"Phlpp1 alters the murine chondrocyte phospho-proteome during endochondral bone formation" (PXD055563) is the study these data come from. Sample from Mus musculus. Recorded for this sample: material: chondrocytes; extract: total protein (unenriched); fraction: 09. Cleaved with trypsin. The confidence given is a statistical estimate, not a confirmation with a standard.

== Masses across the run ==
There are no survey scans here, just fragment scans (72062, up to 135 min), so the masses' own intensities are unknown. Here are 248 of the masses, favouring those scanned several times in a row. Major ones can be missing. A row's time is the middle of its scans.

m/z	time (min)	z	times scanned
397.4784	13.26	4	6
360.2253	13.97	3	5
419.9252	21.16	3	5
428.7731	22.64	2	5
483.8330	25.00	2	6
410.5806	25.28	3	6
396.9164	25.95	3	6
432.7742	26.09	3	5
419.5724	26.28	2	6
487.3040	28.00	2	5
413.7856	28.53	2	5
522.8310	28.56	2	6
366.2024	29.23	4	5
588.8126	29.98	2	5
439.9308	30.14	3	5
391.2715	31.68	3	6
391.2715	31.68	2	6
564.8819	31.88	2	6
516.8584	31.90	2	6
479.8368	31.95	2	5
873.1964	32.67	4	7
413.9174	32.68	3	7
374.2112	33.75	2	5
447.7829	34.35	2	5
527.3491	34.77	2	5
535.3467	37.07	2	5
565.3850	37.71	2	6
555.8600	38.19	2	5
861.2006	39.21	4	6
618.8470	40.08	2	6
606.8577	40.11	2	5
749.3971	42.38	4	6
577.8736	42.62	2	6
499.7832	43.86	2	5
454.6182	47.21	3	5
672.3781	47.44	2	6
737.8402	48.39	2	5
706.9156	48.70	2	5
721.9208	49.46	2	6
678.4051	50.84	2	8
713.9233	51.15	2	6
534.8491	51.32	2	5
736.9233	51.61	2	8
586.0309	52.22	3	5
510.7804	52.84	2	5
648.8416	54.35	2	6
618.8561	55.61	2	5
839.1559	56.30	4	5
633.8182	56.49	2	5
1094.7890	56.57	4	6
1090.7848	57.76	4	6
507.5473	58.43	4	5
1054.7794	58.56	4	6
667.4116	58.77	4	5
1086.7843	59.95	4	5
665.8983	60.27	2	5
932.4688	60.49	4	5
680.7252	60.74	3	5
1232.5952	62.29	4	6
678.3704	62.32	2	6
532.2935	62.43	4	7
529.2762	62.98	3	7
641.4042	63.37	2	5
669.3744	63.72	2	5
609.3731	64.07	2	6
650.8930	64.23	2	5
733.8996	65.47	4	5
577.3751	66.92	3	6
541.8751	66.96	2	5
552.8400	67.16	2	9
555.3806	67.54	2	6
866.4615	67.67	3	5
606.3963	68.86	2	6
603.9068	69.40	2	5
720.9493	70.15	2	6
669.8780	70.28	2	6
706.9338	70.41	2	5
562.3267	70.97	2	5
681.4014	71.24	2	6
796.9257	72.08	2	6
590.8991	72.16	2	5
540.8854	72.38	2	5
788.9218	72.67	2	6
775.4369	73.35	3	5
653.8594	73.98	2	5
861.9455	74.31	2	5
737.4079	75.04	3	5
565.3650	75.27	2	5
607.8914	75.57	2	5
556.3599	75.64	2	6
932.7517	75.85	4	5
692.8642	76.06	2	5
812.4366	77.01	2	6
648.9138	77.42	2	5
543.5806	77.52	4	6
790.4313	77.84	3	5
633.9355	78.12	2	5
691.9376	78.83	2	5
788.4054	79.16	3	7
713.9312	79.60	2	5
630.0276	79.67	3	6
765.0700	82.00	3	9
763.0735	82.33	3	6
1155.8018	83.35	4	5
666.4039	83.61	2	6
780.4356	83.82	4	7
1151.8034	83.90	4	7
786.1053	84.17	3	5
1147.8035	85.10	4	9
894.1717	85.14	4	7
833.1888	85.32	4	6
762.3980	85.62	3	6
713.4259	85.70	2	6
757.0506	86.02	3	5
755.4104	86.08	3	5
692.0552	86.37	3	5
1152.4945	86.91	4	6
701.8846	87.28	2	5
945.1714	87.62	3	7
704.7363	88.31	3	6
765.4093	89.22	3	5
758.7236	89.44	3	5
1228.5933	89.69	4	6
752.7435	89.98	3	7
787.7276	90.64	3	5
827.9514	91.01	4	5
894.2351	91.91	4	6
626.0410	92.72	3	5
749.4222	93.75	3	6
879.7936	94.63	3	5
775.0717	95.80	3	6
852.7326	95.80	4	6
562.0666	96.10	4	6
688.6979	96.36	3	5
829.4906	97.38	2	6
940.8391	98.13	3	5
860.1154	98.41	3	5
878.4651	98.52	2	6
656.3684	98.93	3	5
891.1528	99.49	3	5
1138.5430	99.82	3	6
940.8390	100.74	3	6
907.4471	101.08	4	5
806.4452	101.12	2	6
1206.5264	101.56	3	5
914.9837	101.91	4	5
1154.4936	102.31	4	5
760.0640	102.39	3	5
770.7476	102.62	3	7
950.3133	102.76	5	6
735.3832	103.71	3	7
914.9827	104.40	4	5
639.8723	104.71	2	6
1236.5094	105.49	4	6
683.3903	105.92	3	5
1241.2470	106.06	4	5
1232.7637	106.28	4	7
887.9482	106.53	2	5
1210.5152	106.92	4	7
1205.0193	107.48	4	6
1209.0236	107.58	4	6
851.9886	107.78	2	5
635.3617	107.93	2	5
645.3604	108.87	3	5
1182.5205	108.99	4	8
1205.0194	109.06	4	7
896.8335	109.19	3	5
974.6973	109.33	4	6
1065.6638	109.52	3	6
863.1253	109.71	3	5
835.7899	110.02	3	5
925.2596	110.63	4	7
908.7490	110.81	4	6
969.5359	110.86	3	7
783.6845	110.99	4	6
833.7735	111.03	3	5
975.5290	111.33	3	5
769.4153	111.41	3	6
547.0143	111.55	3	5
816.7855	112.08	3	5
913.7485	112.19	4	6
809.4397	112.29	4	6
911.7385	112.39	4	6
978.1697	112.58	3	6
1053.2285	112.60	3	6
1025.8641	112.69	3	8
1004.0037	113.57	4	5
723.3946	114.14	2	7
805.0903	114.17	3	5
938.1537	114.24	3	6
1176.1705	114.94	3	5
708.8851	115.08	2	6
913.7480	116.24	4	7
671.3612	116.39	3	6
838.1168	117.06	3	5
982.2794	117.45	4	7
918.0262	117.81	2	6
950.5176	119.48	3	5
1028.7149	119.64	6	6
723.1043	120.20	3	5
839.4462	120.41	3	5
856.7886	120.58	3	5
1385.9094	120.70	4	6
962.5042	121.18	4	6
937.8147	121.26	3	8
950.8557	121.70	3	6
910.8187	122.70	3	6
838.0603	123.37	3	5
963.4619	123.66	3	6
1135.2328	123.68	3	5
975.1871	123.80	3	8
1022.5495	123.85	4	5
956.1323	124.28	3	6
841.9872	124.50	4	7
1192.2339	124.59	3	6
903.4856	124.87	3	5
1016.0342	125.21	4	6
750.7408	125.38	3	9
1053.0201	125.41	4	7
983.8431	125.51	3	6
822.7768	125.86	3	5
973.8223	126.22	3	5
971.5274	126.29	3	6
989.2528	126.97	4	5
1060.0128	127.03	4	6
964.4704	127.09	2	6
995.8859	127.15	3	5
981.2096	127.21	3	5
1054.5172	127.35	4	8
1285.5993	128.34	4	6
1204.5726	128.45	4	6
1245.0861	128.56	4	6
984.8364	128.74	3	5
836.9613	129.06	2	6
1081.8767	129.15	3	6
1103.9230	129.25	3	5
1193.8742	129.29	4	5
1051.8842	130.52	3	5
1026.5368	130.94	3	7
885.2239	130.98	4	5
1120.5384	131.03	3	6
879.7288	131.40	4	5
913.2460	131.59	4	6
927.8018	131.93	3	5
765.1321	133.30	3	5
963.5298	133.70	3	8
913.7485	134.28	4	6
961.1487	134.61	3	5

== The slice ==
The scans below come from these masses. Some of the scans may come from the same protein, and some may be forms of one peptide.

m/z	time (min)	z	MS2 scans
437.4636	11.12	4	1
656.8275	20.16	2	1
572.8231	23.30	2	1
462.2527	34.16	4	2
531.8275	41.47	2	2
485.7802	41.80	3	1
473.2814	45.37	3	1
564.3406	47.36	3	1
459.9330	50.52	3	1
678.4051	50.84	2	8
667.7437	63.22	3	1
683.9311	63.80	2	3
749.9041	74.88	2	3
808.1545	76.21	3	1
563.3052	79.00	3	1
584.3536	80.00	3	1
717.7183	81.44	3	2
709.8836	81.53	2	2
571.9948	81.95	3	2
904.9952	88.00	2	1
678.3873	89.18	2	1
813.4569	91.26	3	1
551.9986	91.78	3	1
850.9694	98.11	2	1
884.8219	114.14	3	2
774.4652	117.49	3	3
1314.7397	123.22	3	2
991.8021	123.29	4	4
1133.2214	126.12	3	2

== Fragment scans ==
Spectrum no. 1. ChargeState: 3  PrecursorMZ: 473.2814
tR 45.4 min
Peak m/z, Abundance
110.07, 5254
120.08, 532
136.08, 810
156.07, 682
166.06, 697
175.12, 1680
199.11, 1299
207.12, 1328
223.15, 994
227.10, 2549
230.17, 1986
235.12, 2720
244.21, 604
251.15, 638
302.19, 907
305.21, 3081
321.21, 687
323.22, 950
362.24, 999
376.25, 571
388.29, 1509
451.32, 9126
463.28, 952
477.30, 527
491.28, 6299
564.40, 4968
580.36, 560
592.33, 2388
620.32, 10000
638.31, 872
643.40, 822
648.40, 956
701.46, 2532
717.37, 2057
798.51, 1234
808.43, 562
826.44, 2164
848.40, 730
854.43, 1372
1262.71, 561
Peptide: (+304.21)-GEEPHIK(+304.21) [very high]
Fragment ions: 451.32: y1, 564.40: y2, 701.46: y3, 798.51: y4, 362.24: b1, 491.28: b2, 620.32: b3, 717.37: b4, 854.43: b5, 463.28: a2, 592.33: a3, 826.44: a5, 199.11: EP-CO internal, 207.12: PH-CO internal, 223.15: HI-CO internal, 227.10: EP internal, 235.12: PH internal, 251.15: HI internal, 110.07: imm H, 305.21: tag ion

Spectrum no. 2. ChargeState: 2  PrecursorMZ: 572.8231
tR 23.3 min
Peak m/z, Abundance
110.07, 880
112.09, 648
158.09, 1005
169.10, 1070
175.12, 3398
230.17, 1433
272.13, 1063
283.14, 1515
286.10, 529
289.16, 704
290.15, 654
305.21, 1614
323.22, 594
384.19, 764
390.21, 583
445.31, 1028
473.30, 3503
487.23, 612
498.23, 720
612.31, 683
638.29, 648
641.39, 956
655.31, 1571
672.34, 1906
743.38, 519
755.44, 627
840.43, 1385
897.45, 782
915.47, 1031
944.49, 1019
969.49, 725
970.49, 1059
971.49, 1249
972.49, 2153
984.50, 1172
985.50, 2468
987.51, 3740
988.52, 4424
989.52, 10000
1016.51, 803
Peptide: (+304.21)-PAPANTNR [very high]
Fragment ions: 175.12: y1, 289.16: y2, 390.21: y3, 672.34: y6, 743.38: y7, 473.30: b2, 641.39: b4, 755.44: b5, 158.09: y1-NH3, 272.13: y2-NH3, 487.23: y4-NH3, 655.31: y6-NH3, 445.31: a2, 283.14: PAN internal, 384.19: PANT internal, 498.23: PANTN internal, 112.09: imm R-NH3, 305.21: tag ion

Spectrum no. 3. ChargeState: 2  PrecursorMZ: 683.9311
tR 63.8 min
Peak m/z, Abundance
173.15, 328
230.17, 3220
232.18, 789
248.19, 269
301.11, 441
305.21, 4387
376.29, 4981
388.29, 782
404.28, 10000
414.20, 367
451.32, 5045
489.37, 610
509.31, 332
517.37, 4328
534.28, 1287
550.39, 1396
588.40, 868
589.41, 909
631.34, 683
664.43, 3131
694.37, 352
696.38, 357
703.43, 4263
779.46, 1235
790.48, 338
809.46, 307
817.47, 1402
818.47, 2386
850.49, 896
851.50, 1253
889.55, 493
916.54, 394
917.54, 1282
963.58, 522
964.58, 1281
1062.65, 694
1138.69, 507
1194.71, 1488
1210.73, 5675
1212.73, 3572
Peptide: (+304.21)-VIADNVK(+304.21) [very high]
Fragment ions: 451.32: y1, 550.39: y2, 664.43: y3, 779.46: y4, 850.49: y5, 963.58: y6, 404.28: b1, 517.37: b2, 588.40: b3, 703.43: b4, 817.47: b5, 916.54: b6, 376.29: a1, 489.37: a2, 301.11: ADN internal, 414.20: IADN internal, 305.21: tag ion

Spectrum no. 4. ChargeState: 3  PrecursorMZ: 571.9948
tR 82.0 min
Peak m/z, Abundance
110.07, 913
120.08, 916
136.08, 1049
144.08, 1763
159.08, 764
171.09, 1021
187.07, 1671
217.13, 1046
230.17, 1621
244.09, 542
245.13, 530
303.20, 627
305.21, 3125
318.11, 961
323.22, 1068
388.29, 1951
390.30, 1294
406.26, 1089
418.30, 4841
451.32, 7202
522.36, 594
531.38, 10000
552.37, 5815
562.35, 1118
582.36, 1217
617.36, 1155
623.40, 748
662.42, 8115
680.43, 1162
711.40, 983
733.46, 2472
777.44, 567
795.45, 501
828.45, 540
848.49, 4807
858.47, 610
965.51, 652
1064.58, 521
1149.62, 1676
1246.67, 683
Peptide: (+304.21)-ILMADADGATK(+304.21) [very high]
Fragment ions: 451.32: y1, 552.37: y2, 623.40: y3, 680.43: y4, 795.45: y5, 418.30: b1, 531.38: b2, 662.42: b3, 733.46: b4, 848.49: b5, 303.20: y3-H2O(2+), 777.44: y5-H2O, 390.30: a1, 159.08: AD-CO internal, 187.07: AD internal, 244.09: ADG internal, 318.11: MAD internal, 305.21: tag ion

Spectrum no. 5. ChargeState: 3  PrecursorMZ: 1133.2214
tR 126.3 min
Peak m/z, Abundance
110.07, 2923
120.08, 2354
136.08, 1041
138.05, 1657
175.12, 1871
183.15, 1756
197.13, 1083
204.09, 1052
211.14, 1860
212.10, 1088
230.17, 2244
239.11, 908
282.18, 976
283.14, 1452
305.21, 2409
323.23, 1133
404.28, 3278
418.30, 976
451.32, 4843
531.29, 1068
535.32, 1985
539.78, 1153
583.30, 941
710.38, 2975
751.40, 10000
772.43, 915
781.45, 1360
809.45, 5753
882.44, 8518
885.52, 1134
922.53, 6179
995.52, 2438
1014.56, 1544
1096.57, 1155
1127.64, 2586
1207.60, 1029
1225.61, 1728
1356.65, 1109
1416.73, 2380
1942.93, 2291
Peptide: (+304.21)-VMSEMLTEMVPGQEDSSDLELLQELNR [very high]
Fragment ions: 175.12: y1, 531.29: y4, 772.43: y6, 885.52: y7, 1014.56: y8, 1127.64: y9, 1416.73: y12, 1942.93: y17, 404.28: b1, 535.32: b2, 751.40: b4, 882.44: b5, 995.52: b6, 1096.57: b7, 1225.61: b8, 1356.65: b9, 1207.60: b8-H2O, 197.13: VP internal, 283.14: PGQ internal, 305.21: tag ion

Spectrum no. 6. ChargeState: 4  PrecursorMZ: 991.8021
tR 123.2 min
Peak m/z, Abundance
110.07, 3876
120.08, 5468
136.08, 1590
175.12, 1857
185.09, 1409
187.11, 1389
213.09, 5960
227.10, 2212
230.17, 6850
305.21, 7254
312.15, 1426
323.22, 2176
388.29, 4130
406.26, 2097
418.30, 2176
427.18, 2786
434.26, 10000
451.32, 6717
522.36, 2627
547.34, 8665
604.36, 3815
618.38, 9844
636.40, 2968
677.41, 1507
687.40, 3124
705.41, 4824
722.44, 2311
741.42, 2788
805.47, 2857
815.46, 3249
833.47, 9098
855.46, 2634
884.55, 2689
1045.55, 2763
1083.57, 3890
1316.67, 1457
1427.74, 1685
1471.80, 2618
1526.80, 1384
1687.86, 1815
Peptide: (+304.21)-ELASQPDVDGFLVGGASLK(+304.21)PEFVDIINAK(+304.21) + a sodium ion in place of a proton (+21.982 Da) (site open) [low]
Fragment ions: 451.32: y1, 522.36: y2, 636.40: y3, 1471.80: y10, 434.26: b1, 547.34: b2, 618.38: b3, 705.41: b4, 833.47: b5, 1045.55: b7, 687.40: b4-H2O, 815.46: b5-H2O, 406.26: a1, 677.41: a4, 805.47: a5, 185.09: PD-CO internal, 213.09: PD internal, 227.10: PE internal, 312.15: PDV internal, 427.18: PDVD internal, 120.08: imm F, 305.21: tag ion

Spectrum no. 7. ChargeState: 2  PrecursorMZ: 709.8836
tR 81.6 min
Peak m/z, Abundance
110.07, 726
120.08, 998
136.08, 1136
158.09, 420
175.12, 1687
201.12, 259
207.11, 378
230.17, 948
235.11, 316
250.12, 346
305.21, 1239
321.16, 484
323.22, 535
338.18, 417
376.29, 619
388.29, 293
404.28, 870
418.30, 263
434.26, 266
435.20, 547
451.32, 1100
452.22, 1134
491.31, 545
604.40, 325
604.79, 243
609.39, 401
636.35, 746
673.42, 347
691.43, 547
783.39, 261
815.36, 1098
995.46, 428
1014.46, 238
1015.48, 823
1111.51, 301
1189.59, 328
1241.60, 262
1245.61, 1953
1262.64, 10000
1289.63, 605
Peptide: (+304.21)-VSISFENYR [very high]
Fragment ions: 175.12: y1, 338.18: y2, 452.22: y3, 815.36: y6, 1015.48: y8, 404.28: b1, 491.31: b2, 604.40: b3, 691.43: b4, 158.09: y1-NH3, 321.16: y2-NH3, 435.20: y3-NH3, 673.42: b4-H2O, 376.29: a1, 120.08: imm F, 136.08: imm Y, 305.21: tag ion
Apparently also in the isolation window: (+304.21)-TTEM(+15.99)ETIYDLGTK(+304.21)/3 at m/z 709.38, with 451.32: y1, 609.39: y3, 636.35: b3, 783.39: b4, 1289.63: b8

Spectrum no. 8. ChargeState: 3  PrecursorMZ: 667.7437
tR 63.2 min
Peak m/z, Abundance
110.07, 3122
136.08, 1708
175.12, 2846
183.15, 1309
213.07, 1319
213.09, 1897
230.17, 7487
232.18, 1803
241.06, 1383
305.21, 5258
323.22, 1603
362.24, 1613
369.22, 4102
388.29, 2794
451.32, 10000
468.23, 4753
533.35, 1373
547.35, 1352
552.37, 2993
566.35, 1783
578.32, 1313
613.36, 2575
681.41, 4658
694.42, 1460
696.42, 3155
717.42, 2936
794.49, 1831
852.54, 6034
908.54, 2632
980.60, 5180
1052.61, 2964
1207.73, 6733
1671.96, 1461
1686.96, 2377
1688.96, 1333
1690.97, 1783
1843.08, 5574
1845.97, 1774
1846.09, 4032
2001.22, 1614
Peptide: (+304.21)-K(+304.21)DQINIETK(+304.21) [very high]
Fragment ions: 451.32: y1, 552.37: y2, 681.41: y3, 794.49: y4, 908.54: y5, 852.54: b2, 980.60: b3, 547.35: b4(2+), 1207.73: b5, 2001.22: prec, 305.21: tag ion

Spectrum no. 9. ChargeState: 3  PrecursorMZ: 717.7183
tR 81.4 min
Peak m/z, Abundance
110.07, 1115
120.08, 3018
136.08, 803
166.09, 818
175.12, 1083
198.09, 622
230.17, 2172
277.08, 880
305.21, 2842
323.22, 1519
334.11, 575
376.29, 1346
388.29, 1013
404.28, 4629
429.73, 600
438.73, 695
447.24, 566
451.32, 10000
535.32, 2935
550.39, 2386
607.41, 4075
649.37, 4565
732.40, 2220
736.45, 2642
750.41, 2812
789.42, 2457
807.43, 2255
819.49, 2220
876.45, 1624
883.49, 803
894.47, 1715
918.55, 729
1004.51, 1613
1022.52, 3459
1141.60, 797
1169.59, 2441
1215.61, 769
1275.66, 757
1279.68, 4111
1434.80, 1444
Peptide: (+304.21)-VMNTGSQFVM(+15.99)EGVK(+304.21) [very high]
Fragment ions: 451.32: y1, 550.39: y2, 607.41: y3, 736.45: y4, 883.49: y5, 404.28: b1, 535.32: b2, 649.37: b3, 750.41: b4, 807.43: b5, 894.47: b6, 1022.52: b7, 1169.59: b8, 819.49: y5-CH4SO, 918.55: y6-CH4SO, 732.40: b4-H2O, 789.42: b5-H2O, 876.45: b6-H2O, 1004.51: b7-H2O, 376.29: a1, 1141.60: a8, 277.08: M(+15.99)E internal, 334.11: M(+15.99)EG internal, 120.08: imm F, 305.21: tag ion

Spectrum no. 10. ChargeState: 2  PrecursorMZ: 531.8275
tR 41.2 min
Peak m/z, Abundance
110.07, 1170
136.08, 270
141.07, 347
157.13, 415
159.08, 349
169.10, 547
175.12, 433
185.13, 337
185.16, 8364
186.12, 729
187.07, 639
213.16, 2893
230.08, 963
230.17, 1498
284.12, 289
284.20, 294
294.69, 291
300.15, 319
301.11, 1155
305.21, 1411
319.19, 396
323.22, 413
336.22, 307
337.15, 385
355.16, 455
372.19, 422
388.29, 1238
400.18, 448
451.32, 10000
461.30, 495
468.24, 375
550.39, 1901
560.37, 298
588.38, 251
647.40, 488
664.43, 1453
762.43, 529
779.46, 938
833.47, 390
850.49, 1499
Compared with scan 3, the neutral mass is about 304.21 Da lighter. Shared peaks include scan 3's y1, y2, y3, y4 and y5. Moved by the same mass: scan 3's b2 to 213.16, b3 to 284.20.
Peptide: VIADNVK(+304.21) [very high]
Fragment ions: 451.32: y1, 550.39: y2, 664.43: y3, 779.46: y4, 850.49: y5, 213.16: b2, 284.20: b3, 647.40: y3-NH3, 762.43: y4-NH3, 833.47: y5-NH3, 185.16: a2, 157.13: IA-CO internal, 159.08: AD-CO internal, 185.13: IA internal, 187.07: AD internal, 230.08: DN internal, 300.15: IAD internal, 301.11: ADN internal, 400.18: ADNV internal, 305.21: tag ion

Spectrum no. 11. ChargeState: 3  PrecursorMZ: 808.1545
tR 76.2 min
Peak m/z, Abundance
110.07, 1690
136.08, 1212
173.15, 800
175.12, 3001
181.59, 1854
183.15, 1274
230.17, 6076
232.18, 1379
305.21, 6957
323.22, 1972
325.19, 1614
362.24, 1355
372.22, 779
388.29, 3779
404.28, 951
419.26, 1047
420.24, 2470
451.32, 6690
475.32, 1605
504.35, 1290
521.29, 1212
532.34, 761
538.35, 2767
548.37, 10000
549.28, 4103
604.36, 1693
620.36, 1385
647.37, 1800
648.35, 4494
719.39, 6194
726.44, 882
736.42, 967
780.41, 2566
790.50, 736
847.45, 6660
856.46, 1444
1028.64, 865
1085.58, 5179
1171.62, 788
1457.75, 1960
Peptide: (+304.21)-DEVAQPLNLSAK(+304.21)PK(+304.21) [very high]
Fragment ions: 451.32: y1, 548.37: y2, 420.24: b1, 549.28: b2, 648.35: b3, 719.39: b4, 847.45: b5, 1171.62: b8, 521.29: a2, 620.36: a3, 325.19: PLN internal, 504.35: AK(+304.21) internal, 305.21: tag ion

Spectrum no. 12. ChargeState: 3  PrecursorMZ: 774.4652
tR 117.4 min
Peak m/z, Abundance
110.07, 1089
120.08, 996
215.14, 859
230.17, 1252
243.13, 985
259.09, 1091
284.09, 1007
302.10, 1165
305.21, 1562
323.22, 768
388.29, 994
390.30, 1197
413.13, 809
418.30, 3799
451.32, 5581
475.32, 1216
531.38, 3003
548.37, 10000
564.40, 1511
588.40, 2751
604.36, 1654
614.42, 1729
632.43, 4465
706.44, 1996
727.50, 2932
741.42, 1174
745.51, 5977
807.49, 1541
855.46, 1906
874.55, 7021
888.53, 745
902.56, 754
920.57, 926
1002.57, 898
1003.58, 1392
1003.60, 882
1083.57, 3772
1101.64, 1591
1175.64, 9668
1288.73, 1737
Peptide: (+304.21)-IITLEEGDLILTGTPK(+304.21) [very high]
Fragment ions: 451.32: y1, 548.37: y2, 706.44: y4, 807.49: y5, 920.57: y6, 418.30: b1, 531.38: b2, 632.43: b3, 745.51: b4, 874.55: b5, 1003.60: b6, 1175.64: b8, 1288.73: b9, 902.56: y6-H2O, 614.42: b3-H2O, 727.50: b4-H2O, 390.30: a1, 215.14: IT internal, 243.13: LE internal, 259.09: EE internal, 284.09: EGD-H2O internal, 302.10: EGD internal, 305.21: tag ion
Apparently also in the isolation window: (+304.21)-LGIWGGNVALDNLQIK(+304.21)/3 at m/z 773.79, with 475.32: b2, 564.40: y2, 588.40: b3, 888.53: b6, 1002.57: b7, 1101.64: b8

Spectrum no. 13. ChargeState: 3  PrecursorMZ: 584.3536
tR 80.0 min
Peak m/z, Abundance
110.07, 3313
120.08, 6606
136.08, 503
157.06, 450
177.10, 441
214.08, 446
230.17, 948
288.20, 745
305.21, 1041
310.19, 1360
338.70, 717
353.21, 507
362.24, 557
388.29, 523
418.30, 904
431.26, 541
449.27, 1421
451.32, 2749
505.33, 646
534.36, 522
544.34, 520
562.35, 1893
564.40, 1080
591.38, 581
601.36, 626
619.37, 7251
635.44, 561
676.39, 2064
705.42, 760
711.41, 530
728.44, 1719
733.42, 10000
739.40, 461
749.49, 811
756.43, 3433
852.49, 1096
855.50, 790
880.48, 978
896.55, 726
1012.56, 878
Peptide: (+304.21)-LSNHVFNALK(+304.21) [very high]
Fragment ions: 451.32: y1, 564.40: y2, 635.44: y3, 749.49: y4, 896.55: y5, 418.30: b1, 505.33: b2, 619.37: b3, 756.43: b4, 855.50: b5, 601.36: b3-H2O, 739.40: b4-NH3, 591.38: a3, 728.44: a4, 110.07: imm H, 120.08: imm F, 305.21: tag ion

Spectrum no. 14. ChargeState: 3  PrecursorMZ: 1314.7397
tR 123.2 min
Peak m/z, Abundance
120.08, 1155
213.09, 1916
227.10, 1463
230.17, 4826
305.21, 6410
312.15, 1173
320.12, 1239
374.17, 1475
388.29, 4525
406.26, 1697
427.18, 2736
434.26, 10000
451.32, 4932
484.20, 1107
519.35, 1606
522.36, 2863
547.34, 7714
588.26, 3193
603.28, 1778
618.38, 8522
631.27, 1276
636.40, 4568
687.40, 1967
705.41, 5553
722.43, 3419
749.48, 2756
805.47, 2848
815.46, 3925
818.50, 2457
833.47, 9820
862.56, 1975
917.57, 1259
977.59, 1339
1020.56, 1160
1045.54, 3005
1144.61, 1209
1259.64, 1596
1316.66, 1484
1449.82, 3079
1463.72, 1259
Peptide: (+304.21)-ELASQPDVDGFLVGGASLK(+304.21)PEFVDIINAK(+304.21) [very high]
Fragment ions: 451.32: y1, 522.36: y2, 636.40: y3, 749.48: y4, 862.56: y5, 977.59: y6, 1449.82: y10, 434.26: b1, 547.34: b2, 618.38: b3, 705.41: b4, 833.47: b5, 1045.54: b7, 1144.61: b8, 1259.64: b9, 1316.66: b10, 1463.72: b11, 687.40: b4-H2O, 815.46: b5-H2O, 406.26: a1, 519.35: a2, 805.47: a5, 213.09: PD internal, 227.10: PE internal, 312.15: PDV internal, 320.12: DGF internal, 374.17: PEF internal, 427.18: PDVD internal, 484.20: PDVDG internal, 588.26: PEFVD internal, 631.27: PDVDGF internal, 120.08: imm F, 305.21: tag ion

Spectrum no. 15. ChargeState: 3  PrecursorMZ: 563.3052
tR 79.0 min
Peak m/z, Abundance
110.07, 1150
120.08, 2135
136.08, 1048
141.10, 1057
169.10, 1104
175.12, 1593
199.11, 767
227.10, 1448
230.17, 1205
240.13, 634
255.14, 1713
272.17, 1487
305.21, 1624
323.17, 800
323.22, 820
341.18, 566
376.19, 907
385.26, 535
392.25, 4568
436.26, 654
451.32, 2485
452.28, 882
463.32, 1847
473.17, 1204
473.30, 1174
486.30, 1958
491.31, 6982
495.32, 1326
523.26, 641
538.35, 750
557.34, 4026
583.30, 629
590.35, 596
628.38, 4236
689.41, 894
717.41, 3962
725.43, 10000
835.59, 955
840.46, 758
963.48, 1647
Peptide: (+304.21)-SVPEMDPAATIPR [very high]
Fragment ions: 175.12: y1, 272.17: y2, 385.26: y3, 486.30: y4, 557.34: y5, 628.38: y6, 725.43: y7, 840.46: y8, 392.25: b1, 491.31: b2, 717.41: b4, 963.48: b6, 255.14: y2-NH3, 473.30: b2-H2O, 463.32: a2, 689.41: a4, 141.10: PA-CO internal, 169.10: PA internal, 199.11: PE-CO internal, 227.10: PE internal, 240.13: PAA internal, 341.18: PAAT internal, 473.17: PEMD internal, 305.21: tag ion

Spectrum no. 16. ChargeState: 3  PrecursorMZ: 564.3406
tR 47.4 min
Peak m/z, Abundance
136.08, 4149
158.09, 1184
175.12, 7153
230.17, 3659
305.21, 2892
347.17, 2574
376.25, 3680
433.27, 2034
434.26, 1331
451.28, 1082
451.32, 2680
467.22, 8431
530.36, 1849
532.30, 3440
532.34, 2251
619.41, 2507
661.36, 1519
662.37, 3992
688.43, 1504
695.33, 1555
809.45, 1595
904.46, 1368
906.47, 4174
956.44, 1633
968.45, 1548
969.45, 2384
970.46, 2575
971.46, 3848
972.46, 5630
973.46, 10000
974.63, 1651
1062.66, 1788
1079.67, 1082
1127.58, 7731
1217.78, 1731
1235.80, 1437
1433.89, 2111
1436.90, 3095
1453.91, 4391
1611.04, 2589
Peptide: not identified

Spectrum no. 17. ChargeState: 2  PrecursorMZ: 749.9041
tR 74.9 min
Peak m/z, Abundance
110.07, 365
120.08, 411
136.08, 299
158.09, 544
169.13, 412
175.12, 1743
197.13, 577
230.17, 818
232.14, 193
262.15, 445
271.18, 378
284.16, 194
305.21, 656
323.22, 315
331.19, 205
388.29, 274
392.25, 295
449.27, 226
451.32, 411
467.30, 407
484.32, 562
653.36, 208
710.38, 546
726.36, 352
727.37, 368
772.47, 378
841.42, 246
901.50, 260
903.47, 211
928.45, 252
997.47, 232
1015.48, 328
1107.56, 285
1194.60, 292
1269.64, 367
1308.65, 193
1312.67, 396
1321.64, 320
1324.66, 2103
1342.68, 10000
Peptide: (+304.21)-SGFGGMSSPVIR [very high]
Fragment ions: 175.12: y1, 484.32: y4, 903.47: y9, 1107.56: y11, 392.25: b1, 449.27: b2, 653.36: b4, 710.38: b5, 841.42: b6, 928.45: b7, 1015.48: b8, 158.09: y1-NH3, 271.18: y2-NH3, 467.30: y4-NH3, 997.47: b8-H2O, 284.16: SPV internal, 120.08: imm F, 305.21: tag ion

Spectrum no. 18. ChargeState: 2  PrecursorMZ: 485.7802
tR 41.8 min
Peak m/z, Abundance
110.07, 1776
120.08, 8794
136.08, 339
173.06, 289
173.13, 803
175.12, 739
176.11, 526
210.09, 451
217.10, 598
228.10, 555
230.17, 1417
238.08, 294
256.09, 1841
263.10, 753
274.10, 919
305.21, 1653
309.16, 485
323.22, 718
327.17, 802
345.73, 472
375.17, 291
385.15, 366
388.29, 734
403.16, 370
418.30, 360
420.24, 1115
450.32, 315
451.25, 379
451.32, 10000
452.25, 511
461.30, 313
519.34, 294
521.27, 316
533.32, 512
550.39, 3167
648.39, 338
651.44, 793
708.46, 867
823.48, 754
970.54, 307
Peptide: not identified

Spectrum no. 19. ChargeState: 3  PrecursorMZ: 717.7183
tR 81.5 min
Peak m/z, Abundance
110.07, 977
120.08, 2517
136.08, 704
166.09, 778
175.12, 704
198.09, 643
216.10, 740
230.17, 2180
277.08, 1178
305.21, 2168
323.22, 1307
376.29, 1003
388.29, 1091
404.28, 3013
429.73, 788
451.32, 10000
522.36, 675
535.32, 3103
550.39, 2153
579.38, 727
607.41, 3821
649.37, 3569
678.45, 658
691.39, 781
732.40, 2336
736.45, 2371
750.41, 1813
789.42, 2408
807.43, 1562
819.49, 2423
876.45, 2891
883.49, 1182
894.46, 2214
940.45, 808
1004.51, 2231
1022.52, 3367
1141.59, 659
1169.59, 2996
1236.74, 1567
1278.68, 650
Same precursor as scan 9 and at about the same time. The peaks in common include that scan's b6, b7, b8, y1, y2, y3, y4 and y5.
Peptide: (+304.21)-VMNTGSQFVM(+15.99)EGVK(+304.21) [very high]
Fragment ions: 451.32: y1, 550.39: y2, 607.41: y3, 736.45: y4, 883.49: y5, 404.28: b1, 535.32: b2, 649.37: b3, 750.41: b4, 807.43: b5, 894.46: b6, 1022.52: b7, 1169.59: b8, 819.49: y5-CH4SO, 732.40: b4-H2O, 789.42: b5-H2O, 876.45: b6-H2O, 1004.51: b7-H2O, 376.29: a1, 1141.59: a8, 198.09: NT-H2O internal, 216.10: NT internal, 277.08: M(+15.99)E internal, 120.08: imm F, 305.21: tag ion

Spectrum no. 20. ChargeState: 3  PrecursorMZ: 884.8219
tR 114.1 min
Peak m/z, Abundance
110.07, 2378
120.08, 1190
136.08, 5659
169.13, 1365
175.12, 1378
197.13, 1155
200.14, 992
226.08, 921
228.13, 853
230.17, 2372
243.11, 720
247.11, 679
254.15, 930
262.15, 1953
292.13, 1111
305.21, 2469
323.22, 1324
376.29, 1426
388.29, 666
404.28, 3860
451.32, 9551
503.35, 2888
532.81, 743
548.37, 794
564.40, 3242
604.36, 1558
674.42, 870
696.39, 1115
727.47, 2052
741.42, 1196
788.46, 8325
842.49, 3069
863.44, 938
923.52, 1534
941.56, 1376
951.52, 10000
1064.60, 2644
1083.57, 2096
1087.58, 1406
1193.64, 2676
Peptide: (+304.21)-VVGGGNYIEYQNLVDYIK(+304.21) [very high]
Fragment ions: 451.32: y1, 564.40: y2, 727.47: y3, 842.49: y4, 941.56: y5, 404.28: b1, 503.35: b2, 674.42: b5, 788.46: b6, 951.52: b7, 1064.60: b8, 1193.64: b9, 376.29: a1, 923.52: a7, 200.14: NL-CO internal, 228.13: NL internal, 243.11: QN internal, 292.13: YQ internal, 136.08: imm Y, 305.21: tag ion

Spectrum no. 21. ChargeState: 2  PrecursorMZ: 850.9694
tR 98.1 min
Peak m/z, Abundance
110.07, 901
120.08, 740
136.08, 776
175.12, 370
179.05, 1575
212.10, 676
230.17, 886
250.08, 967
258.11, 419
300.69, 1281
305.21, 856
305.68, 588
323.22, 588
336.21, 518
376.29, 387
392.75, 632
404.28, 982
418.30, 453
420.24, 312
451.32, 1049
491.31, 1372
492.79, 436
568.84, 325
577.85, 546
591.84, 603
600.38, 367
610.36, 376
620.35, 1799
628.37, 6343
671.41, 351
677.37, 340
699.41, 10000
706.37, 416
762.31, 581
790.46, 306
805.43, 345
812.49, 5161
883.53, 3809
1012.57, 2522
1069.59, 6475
Peptide: (+304.21)-VSHALAEGLGVIAC(+57.02) [very high]
Fragment ions: 179.05: y1, 250.08: y2, 404.28: b1, 491.31: b2, 628.37: b3, 699.41: b4, 812.49: b5, 883.53: b6, 1012.57: b7, 1069.59: b8, 591.84: b9(2+), 620.35: b10(2+), 610.36: b3-H2O, 376.29: a1, 600.38: a3, 671.41: a4, 258.11: AEG internal, 110.07: imm H, 305.21: tag ion

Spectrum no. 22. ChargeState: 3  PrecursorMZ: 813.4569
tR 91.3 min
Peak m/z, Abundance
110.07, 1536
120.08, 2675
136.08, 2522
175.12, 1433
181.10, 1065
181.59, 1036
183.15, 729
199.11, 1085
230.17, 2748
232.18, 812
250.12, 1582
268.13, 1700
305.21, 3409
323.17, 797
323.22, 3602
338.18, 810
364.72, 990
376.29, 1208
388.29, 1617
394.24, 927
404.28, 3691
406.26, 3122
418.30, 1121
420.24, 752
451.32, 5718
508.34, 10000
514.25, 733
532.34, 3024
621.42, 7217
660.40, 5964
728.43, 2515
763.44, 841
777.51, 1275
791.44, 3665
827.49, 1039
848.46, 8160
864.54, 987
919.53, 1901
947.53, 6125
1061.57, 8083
Peptide: (+304.21)-VQQMGVNPTSIDSGVIGK(+304.21) [very high]
Fragment ions: 451.32: y1, 508.34: y2, 621.42: y3, 777.51: y5, 864.54: y6, 404.28: b1, 532.34: b2, 660.40: b3, 791.44: b4, 848.46: b5, 947.53: b6, 1061.57: b7, 376.29: a1, 763.44: a4, 919.53: a6, 181.10: PT-H2O internal, 199.11: PT internal, 514.25: PTSID internal, 305.21: tag ion

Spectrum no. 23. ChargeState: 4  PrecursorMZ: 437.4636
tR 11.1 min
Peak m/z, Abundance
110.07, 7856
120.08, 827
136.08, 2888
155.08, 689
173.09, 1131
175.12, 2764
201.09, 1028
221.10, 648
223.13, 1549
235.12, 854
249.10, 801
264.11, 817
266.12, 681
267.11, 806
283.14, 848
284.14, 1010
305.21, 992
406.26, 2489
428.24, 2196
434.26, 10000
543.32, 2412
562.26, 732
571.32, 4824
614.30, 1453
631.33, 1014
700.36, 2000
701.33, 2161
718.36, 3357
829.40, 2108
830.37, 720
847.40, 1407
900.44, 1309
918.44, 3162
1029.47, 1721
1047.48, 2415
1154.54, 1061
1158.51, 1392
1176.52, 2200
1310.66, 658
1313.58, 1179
Peptide: (+304.21)-EHEEAESGEGGRR [very high]
Fragment ions: 175.12: y1, 223.13: y4(2+), 631.33: y6, 718.36: y7, 847.40: y8, 918.44: y9, 1047.48: y10, 1176.52: y11, 1313.58: y12, 434.26: b1, 571.32: b2, 700.36: b3, 829.40: b4, 900.44: b5, 1029.47: b6, 428.24: y4-NH3, 614.30: y6-NH3, 701.33: y7-NH3, 830.37: y8-NH3, 1158.51: y11-H2O, 406.26: a1, 543.32: a2, 173.09: EA-CO internal, 201.09: EA internal, 249.10: HE-H2O internal, 267.11: HE internal, 110.07: imm H, 305.21: tag ion

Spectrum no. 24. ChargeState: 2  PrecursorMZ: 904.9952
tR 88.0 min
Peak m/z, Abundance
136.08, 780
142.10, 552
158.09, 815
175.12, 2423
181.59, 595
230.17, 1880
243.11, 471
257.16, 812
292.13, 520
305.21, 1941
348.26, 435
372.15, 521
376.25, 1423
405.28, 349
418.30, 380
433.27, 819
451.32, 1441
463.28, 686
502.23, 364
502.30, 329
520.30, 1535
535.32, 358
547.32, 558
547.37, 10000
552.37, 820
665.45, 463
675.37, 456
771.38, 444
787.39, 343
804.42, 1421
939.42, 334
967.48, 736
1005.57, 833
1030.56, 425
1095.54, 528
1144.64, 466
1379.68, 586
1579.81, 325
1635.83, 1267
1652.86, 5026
Peptide: (+304.21)-QNQEYQVLLDVR [very high]
Fragment ions: 175.12: y1, 502.30: y4, 1005.57: y8, 433.27: b1, 547.32: b2, 675.37: b3, 804.42: b4, 967.48: b5, 1095.54: b6, 158.09: y1-NH3, 257.16: y2-NH3, 787.39: b4-NH3, 405.28: a1, 372.15: NQE internal, 136.08: imm Y, 305.21: tag ion

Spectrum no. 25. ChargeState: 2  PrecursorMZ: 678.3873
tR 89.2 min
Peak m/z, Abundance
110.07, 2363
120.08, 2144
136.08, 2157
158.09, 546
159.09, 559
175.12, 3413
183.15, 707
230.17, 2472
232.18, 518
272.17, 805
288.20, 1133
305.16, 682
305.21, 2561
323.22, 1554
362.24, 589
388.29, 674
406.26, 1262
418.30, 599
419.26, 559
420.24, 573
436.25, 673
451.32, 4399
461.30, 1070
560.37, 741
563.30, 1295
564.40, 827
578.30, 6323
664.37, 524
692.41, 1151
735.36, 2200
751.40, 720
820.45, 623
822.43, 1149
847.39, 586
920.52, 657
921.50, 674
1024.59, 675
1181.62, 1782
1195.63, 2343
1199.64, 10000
Peptide: (+304.21)-MVESAVIFR [very high]
Fragment ions: 175.12: y1, 692.41: y6, 920.52: y8, 436.25: b1, 664.37: b3, 751.40: b4, 822.43: b5, 921.50: b6, 158.09: y1-NH3, 305.16: y2-NH3, 120.08: imm F, 305.21: tag ion

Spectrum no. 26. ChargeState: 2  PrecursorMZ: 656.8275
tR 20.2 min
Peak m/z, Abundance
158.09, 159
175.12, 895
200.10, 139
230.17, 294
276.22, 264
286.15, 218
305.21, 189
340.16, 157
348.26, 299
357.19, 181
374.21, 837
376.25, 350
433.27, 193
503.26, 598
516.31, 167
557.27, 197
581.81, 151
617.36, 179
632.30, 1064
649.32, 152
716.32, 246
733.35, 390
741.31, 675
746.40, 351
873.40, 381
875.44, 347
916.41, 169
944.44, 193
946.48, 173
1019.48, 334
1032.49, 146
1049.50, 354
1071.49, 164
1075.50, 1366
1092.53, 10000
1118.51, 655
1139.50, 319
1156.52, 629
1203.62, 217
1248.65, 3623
Peptide: (+304.21)-AGM(+15.99)TEEAQR [very high]
Fragment ions: 175.12: y1, 374.21: y3, 503.26: y4, 632.30: y5, 733.35: y6, 376.25: b1, 433.27: b2, 158.09: y1-NH3, 286.15: y2-NH3, 357.19: y3-NH3, 716.32: y6-NH3, 873.40: y8-CH4SO, 516.31: b3-CH4SO, 617.36: b4-CH4SO, 746.40: b5-CH4SO, 875.44: b6-CH4SO, 946.48: b7-CH4SO, 348.26: a1, 305.21: tag ion

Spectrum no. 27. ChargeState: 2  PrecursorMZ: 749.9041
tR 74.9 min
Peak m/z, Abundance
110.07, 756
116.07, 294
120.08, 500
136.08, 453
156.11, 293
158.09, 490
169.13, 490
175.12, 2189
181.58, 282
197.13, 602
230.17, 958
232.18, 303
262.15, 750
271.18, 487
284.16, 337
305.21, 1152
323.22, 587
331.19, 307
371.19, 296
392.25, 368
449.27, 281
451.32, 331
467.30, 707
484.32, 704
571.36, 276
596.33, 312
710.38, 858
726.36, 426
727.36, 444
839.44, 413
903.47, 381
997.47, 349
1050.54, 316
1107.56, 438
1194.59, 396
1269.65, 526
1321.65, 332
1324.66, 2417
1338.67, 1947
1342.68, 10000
Same precursor as scan 17 and at about the same time. Recurring here: that scan's b1, b2, b5, y1, y4, y9 and y11.
Peptide: (+304.21)-SGFGGMSSPVIR [very high]
Fragment ions: 175.12: y1, 484.32: y4, 571.36: y5, 903.47: y9, 1050.54: y10, 1107.56: y11, 392.25: b1, 449.27: b2, 596.33: b3, 710.38: b5, 158.09: y1-NH3, 271.18: y2-NH3, 467.30: y4-NH3, 997.47: b8-H2O, 284.16: SPV internal, 371.19: SSPV internal, 120.08: imm F, 305.21: tag ion

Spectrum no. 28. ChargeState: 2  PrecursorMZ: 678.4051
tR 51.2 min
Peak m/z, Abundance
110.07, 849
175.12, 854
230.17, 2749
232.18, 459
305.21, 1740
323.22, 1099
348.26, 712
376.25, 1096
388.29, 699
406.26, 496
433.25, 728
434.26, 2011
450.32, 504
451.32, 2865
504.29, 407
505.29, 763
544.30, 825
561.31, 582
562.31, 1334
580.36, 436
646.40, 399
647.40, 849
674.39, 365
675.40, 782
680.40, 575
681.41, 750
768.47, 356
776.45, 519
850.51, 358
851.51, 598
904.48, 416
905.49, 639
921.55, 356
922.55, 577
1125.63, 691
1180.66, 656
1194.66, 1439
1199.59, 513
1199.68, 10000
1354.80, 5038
Peptide: (+304.21)-EAGITEK(+304.21) [very high]
Fragment ions: 451.32: y1, 580.36: y2, 681.41: y3, 851.51: y5, 922.55: y6, 434.26: b1, 505.29: b2, 562.31: b3, 675.40: b4, 776.45: b5, 905.49: b6, 544.30: b3-H2O, 406.26: a1, 647.40: a4, 305.21: tag ion

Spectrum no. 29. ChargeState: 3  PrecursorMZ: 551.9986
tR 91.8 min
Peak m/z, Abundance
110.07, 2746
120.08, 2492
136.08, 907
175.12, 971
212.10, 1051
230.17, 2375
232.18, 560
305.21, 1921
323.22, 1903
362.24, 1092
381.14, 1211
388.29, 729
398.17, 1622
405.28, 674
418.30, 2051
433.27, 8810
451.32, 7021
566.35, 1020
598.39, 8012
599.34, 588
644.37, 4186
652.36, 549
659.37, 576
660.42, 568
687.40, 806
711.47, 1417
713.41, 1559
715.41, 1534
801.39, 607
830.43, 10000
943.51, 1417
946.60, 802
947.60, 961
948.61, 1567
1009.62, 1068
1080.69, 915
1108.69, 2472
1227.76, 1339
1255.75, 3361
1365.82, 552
Peptide: (+304.21)-GAPNADLIFK(+304.21) [very high]
Fragment ions: 451.32: y1, 598.39: y2, 711.47: y3, 362.24: b1, 433.27: b2, 644.37: b4, 715.41: b5, 830.43: b6, 943.51: b7, 405.28: a2, 212.10: PN internal, 398.17: PNAD internal, 120.08: imm F, 305.21: tag ion

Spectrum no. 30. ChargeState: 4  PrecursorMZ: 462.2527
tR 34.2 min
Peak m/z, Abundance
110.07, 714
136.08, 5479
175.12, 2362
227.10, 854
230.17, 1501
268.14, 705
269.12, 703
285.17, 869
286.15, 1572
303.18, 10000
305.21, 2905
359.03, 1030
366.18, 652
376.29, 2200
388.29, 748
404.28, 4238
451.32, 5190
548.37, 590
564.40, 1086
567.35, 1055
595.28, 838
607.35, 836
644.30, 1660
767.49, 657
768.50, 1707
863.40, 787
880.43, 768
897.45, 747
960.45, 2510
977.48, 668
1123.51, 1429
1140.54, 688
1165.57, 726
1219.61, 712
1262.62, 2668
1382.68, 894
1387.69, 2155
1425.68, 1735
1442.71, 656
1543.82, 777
Peptide: (+304.21)-VYPERPRPEDQR [very high]
Fragment ions: 175.12: y1, 303.18: y2, 644.30: y5, 897.45: y7, 1442.71: y11, 404.28: b1, 567.35: b2, 1543.82: b10, 285.17: y2-H2O, 286.15: y2-NH3, 880.43: y7-NH3, 1165.57: y9-NH3, 1262.62: y10-NH3, 1425.68: y11-NH3, 376.29: a1, 227.10: PE internal, 595.28: PRPED internal, 136.08: imm Y, 305.21: tag ion

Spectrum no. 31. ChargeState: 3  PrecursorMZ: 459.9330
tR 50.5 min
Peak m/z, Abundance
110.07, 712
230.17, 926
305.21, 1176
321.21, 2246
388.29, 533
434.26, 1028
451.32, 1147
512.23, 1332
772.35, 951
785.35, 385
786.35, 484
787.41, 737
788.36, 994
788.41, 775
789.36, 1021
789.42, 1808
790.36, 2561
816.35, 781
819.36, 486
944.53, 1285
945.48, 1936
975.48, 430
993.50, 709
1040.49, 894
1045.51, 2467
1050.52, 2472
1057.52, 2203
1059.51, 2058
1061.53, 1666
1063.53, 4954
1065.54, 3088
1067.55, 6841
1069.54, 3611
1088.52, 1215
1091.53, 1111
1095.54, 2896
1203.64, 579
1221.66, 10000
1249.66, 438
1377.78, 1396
Peptide: no reliable match

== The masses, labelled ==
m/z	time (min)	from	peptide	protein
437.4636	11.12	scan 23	(+304.21)-EHEEAESGEGGRR	Slc12a4
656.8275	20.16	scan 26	(+304.21)-AGM(+15.99)TEEAQR	Nup107
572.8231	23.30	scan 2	(+304.21)-PAPANTNR	Upf2
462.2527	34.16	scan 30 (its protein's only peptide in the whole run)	(+304.21)-VYPERPRPEDQR	Herpud1 (rests on one peptide)
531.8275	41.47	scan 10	VIADNVK(+304.21)	Tpi1
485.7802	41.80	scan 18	unknown	-
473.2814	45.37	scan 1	(+304.21)-GEEPHIK(+304.21)	Sox5
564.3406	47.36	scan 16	unknown	-
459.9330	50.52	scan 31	unknown	-
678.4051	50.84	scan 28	(+304.21)-EAGITEK(+304.21)	Tpi1
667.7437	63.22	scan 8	(+304.21)-K(+304.21)DQINIETK(+304.21)	Upf2
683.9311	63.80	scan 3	(+304.21)-VIADNVK(+304.21)	Tpi1
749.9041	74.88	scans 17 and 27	(+304.21)-SGFGGMSSPVIR	Nup107
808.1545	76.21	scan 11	(+304.21)-DEVAQPLNLSAK(+304.21)PK(+304.21)	Sox5
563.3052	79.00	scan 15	(+304.21)-SVPEMDPAATIPR	Tom1l2
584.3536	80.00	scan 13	(+304.21)-LSNHVFNALK(+304.21)	Riok3
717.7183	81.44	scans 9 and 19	(+304.21)-VMNTGSQFVM(+15.99)EGVK(+304.21)	Scfd1
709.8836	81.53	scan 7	(+304.21)-VSISFENYR	Riok3
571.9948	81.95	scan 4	(+304.21)-ILMADADGATK(+304.21)	Alg5
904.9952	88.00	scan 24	(+304.21)-QNQEYQVLLDVR	-
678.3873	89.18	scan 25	(+304.21)-MVESAVIFR	Upf2
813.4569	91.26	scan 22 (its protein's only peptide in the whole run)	(+304.21)-VQQMGVNPTSIDSGVIGK(+304.21)	Aptx (rests on one peptide)
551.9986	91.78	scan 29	(+304.21)-GAPNADLIFK(+304.21)	Upf2
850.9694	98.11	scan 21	(+304.21)-VSHALAEGLGVIAC(+57.02)	Tpi1
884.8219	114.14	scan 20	(+304.21)-VVGGGNYIEYQNLVDYIK(+304.21)	Scfd1
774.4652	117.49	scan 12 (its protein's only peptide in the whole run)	(+304.21)-IITLEEGDLILTGTPK(+304.21)	Fahd1 (rests on one peptide)
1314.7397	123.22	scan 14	(+304.21)-ELASQPDVDGFLVGGASLK(+304.21)PEFVDIINAK(+304.21)	Tpi1
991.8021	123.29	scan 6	(+304.21)-ELASQPDVDGFLVGGASLK(+304.21)PEFVDIINAK(+304.21) + a sodium ion in place of a proton (+21.982 Da) (site open) (only a guess)	Tpi1, if the peptide is right
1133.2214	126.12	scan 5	(+304.21)-VMSEMLTEMVPGQEDSSDLELLQELNR	Tom1l2

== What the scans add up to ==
- Scans 1 and 11: 2 peptides of Transcription factor SOX-5 (Sox5, P35710). These scans cover residues 389-402 and 717-723 of its 763 residues.
- Scans 2, 8, 25 and 29: 4 peptides of Regulator of nonsense transcripts 2 (Upf2, A2AT37). These scans cover residues 653-661, 881-889, 1236-1243 and 1254-1263 of its 1269 residues.
- Scans 3, 10, 14, 21 and 28: 4 peptides of Triosephosphate isomerase (Tpi1, P17751). These scans cover residues 114-127, 136-142, 150-156 and 220-248 of its 249 residues. Scan 6 may belong here too.
- Scans 5 and 15: 2 peptides of TOM1-like protein 2 (Tom1l2, Q5SRX1). These scans cover residues 168-180 and 237-263 of its 507 residues.
- Scans 7 and 13: 2 peptides of Serine/threonine-protein kinase RIO3 (Riok3, Q9DBU3). These scans cover residues 109-117 and 198-207 of its 519 residues.
- Scans 9, 19 and 20: 2 peptides of Sec1 family domain-containing protein 1 (Scfd1, Q8BRF7). These scans cover residues 520-533 and 592-609 of its 639 residues.
- Scans 17, 26 and 27: 2 peptides of Nuclear pore complex protein Nup107 (Nup107, Q8BH74). These scans cover residues 4-15 and 357-365 of its 926 residues.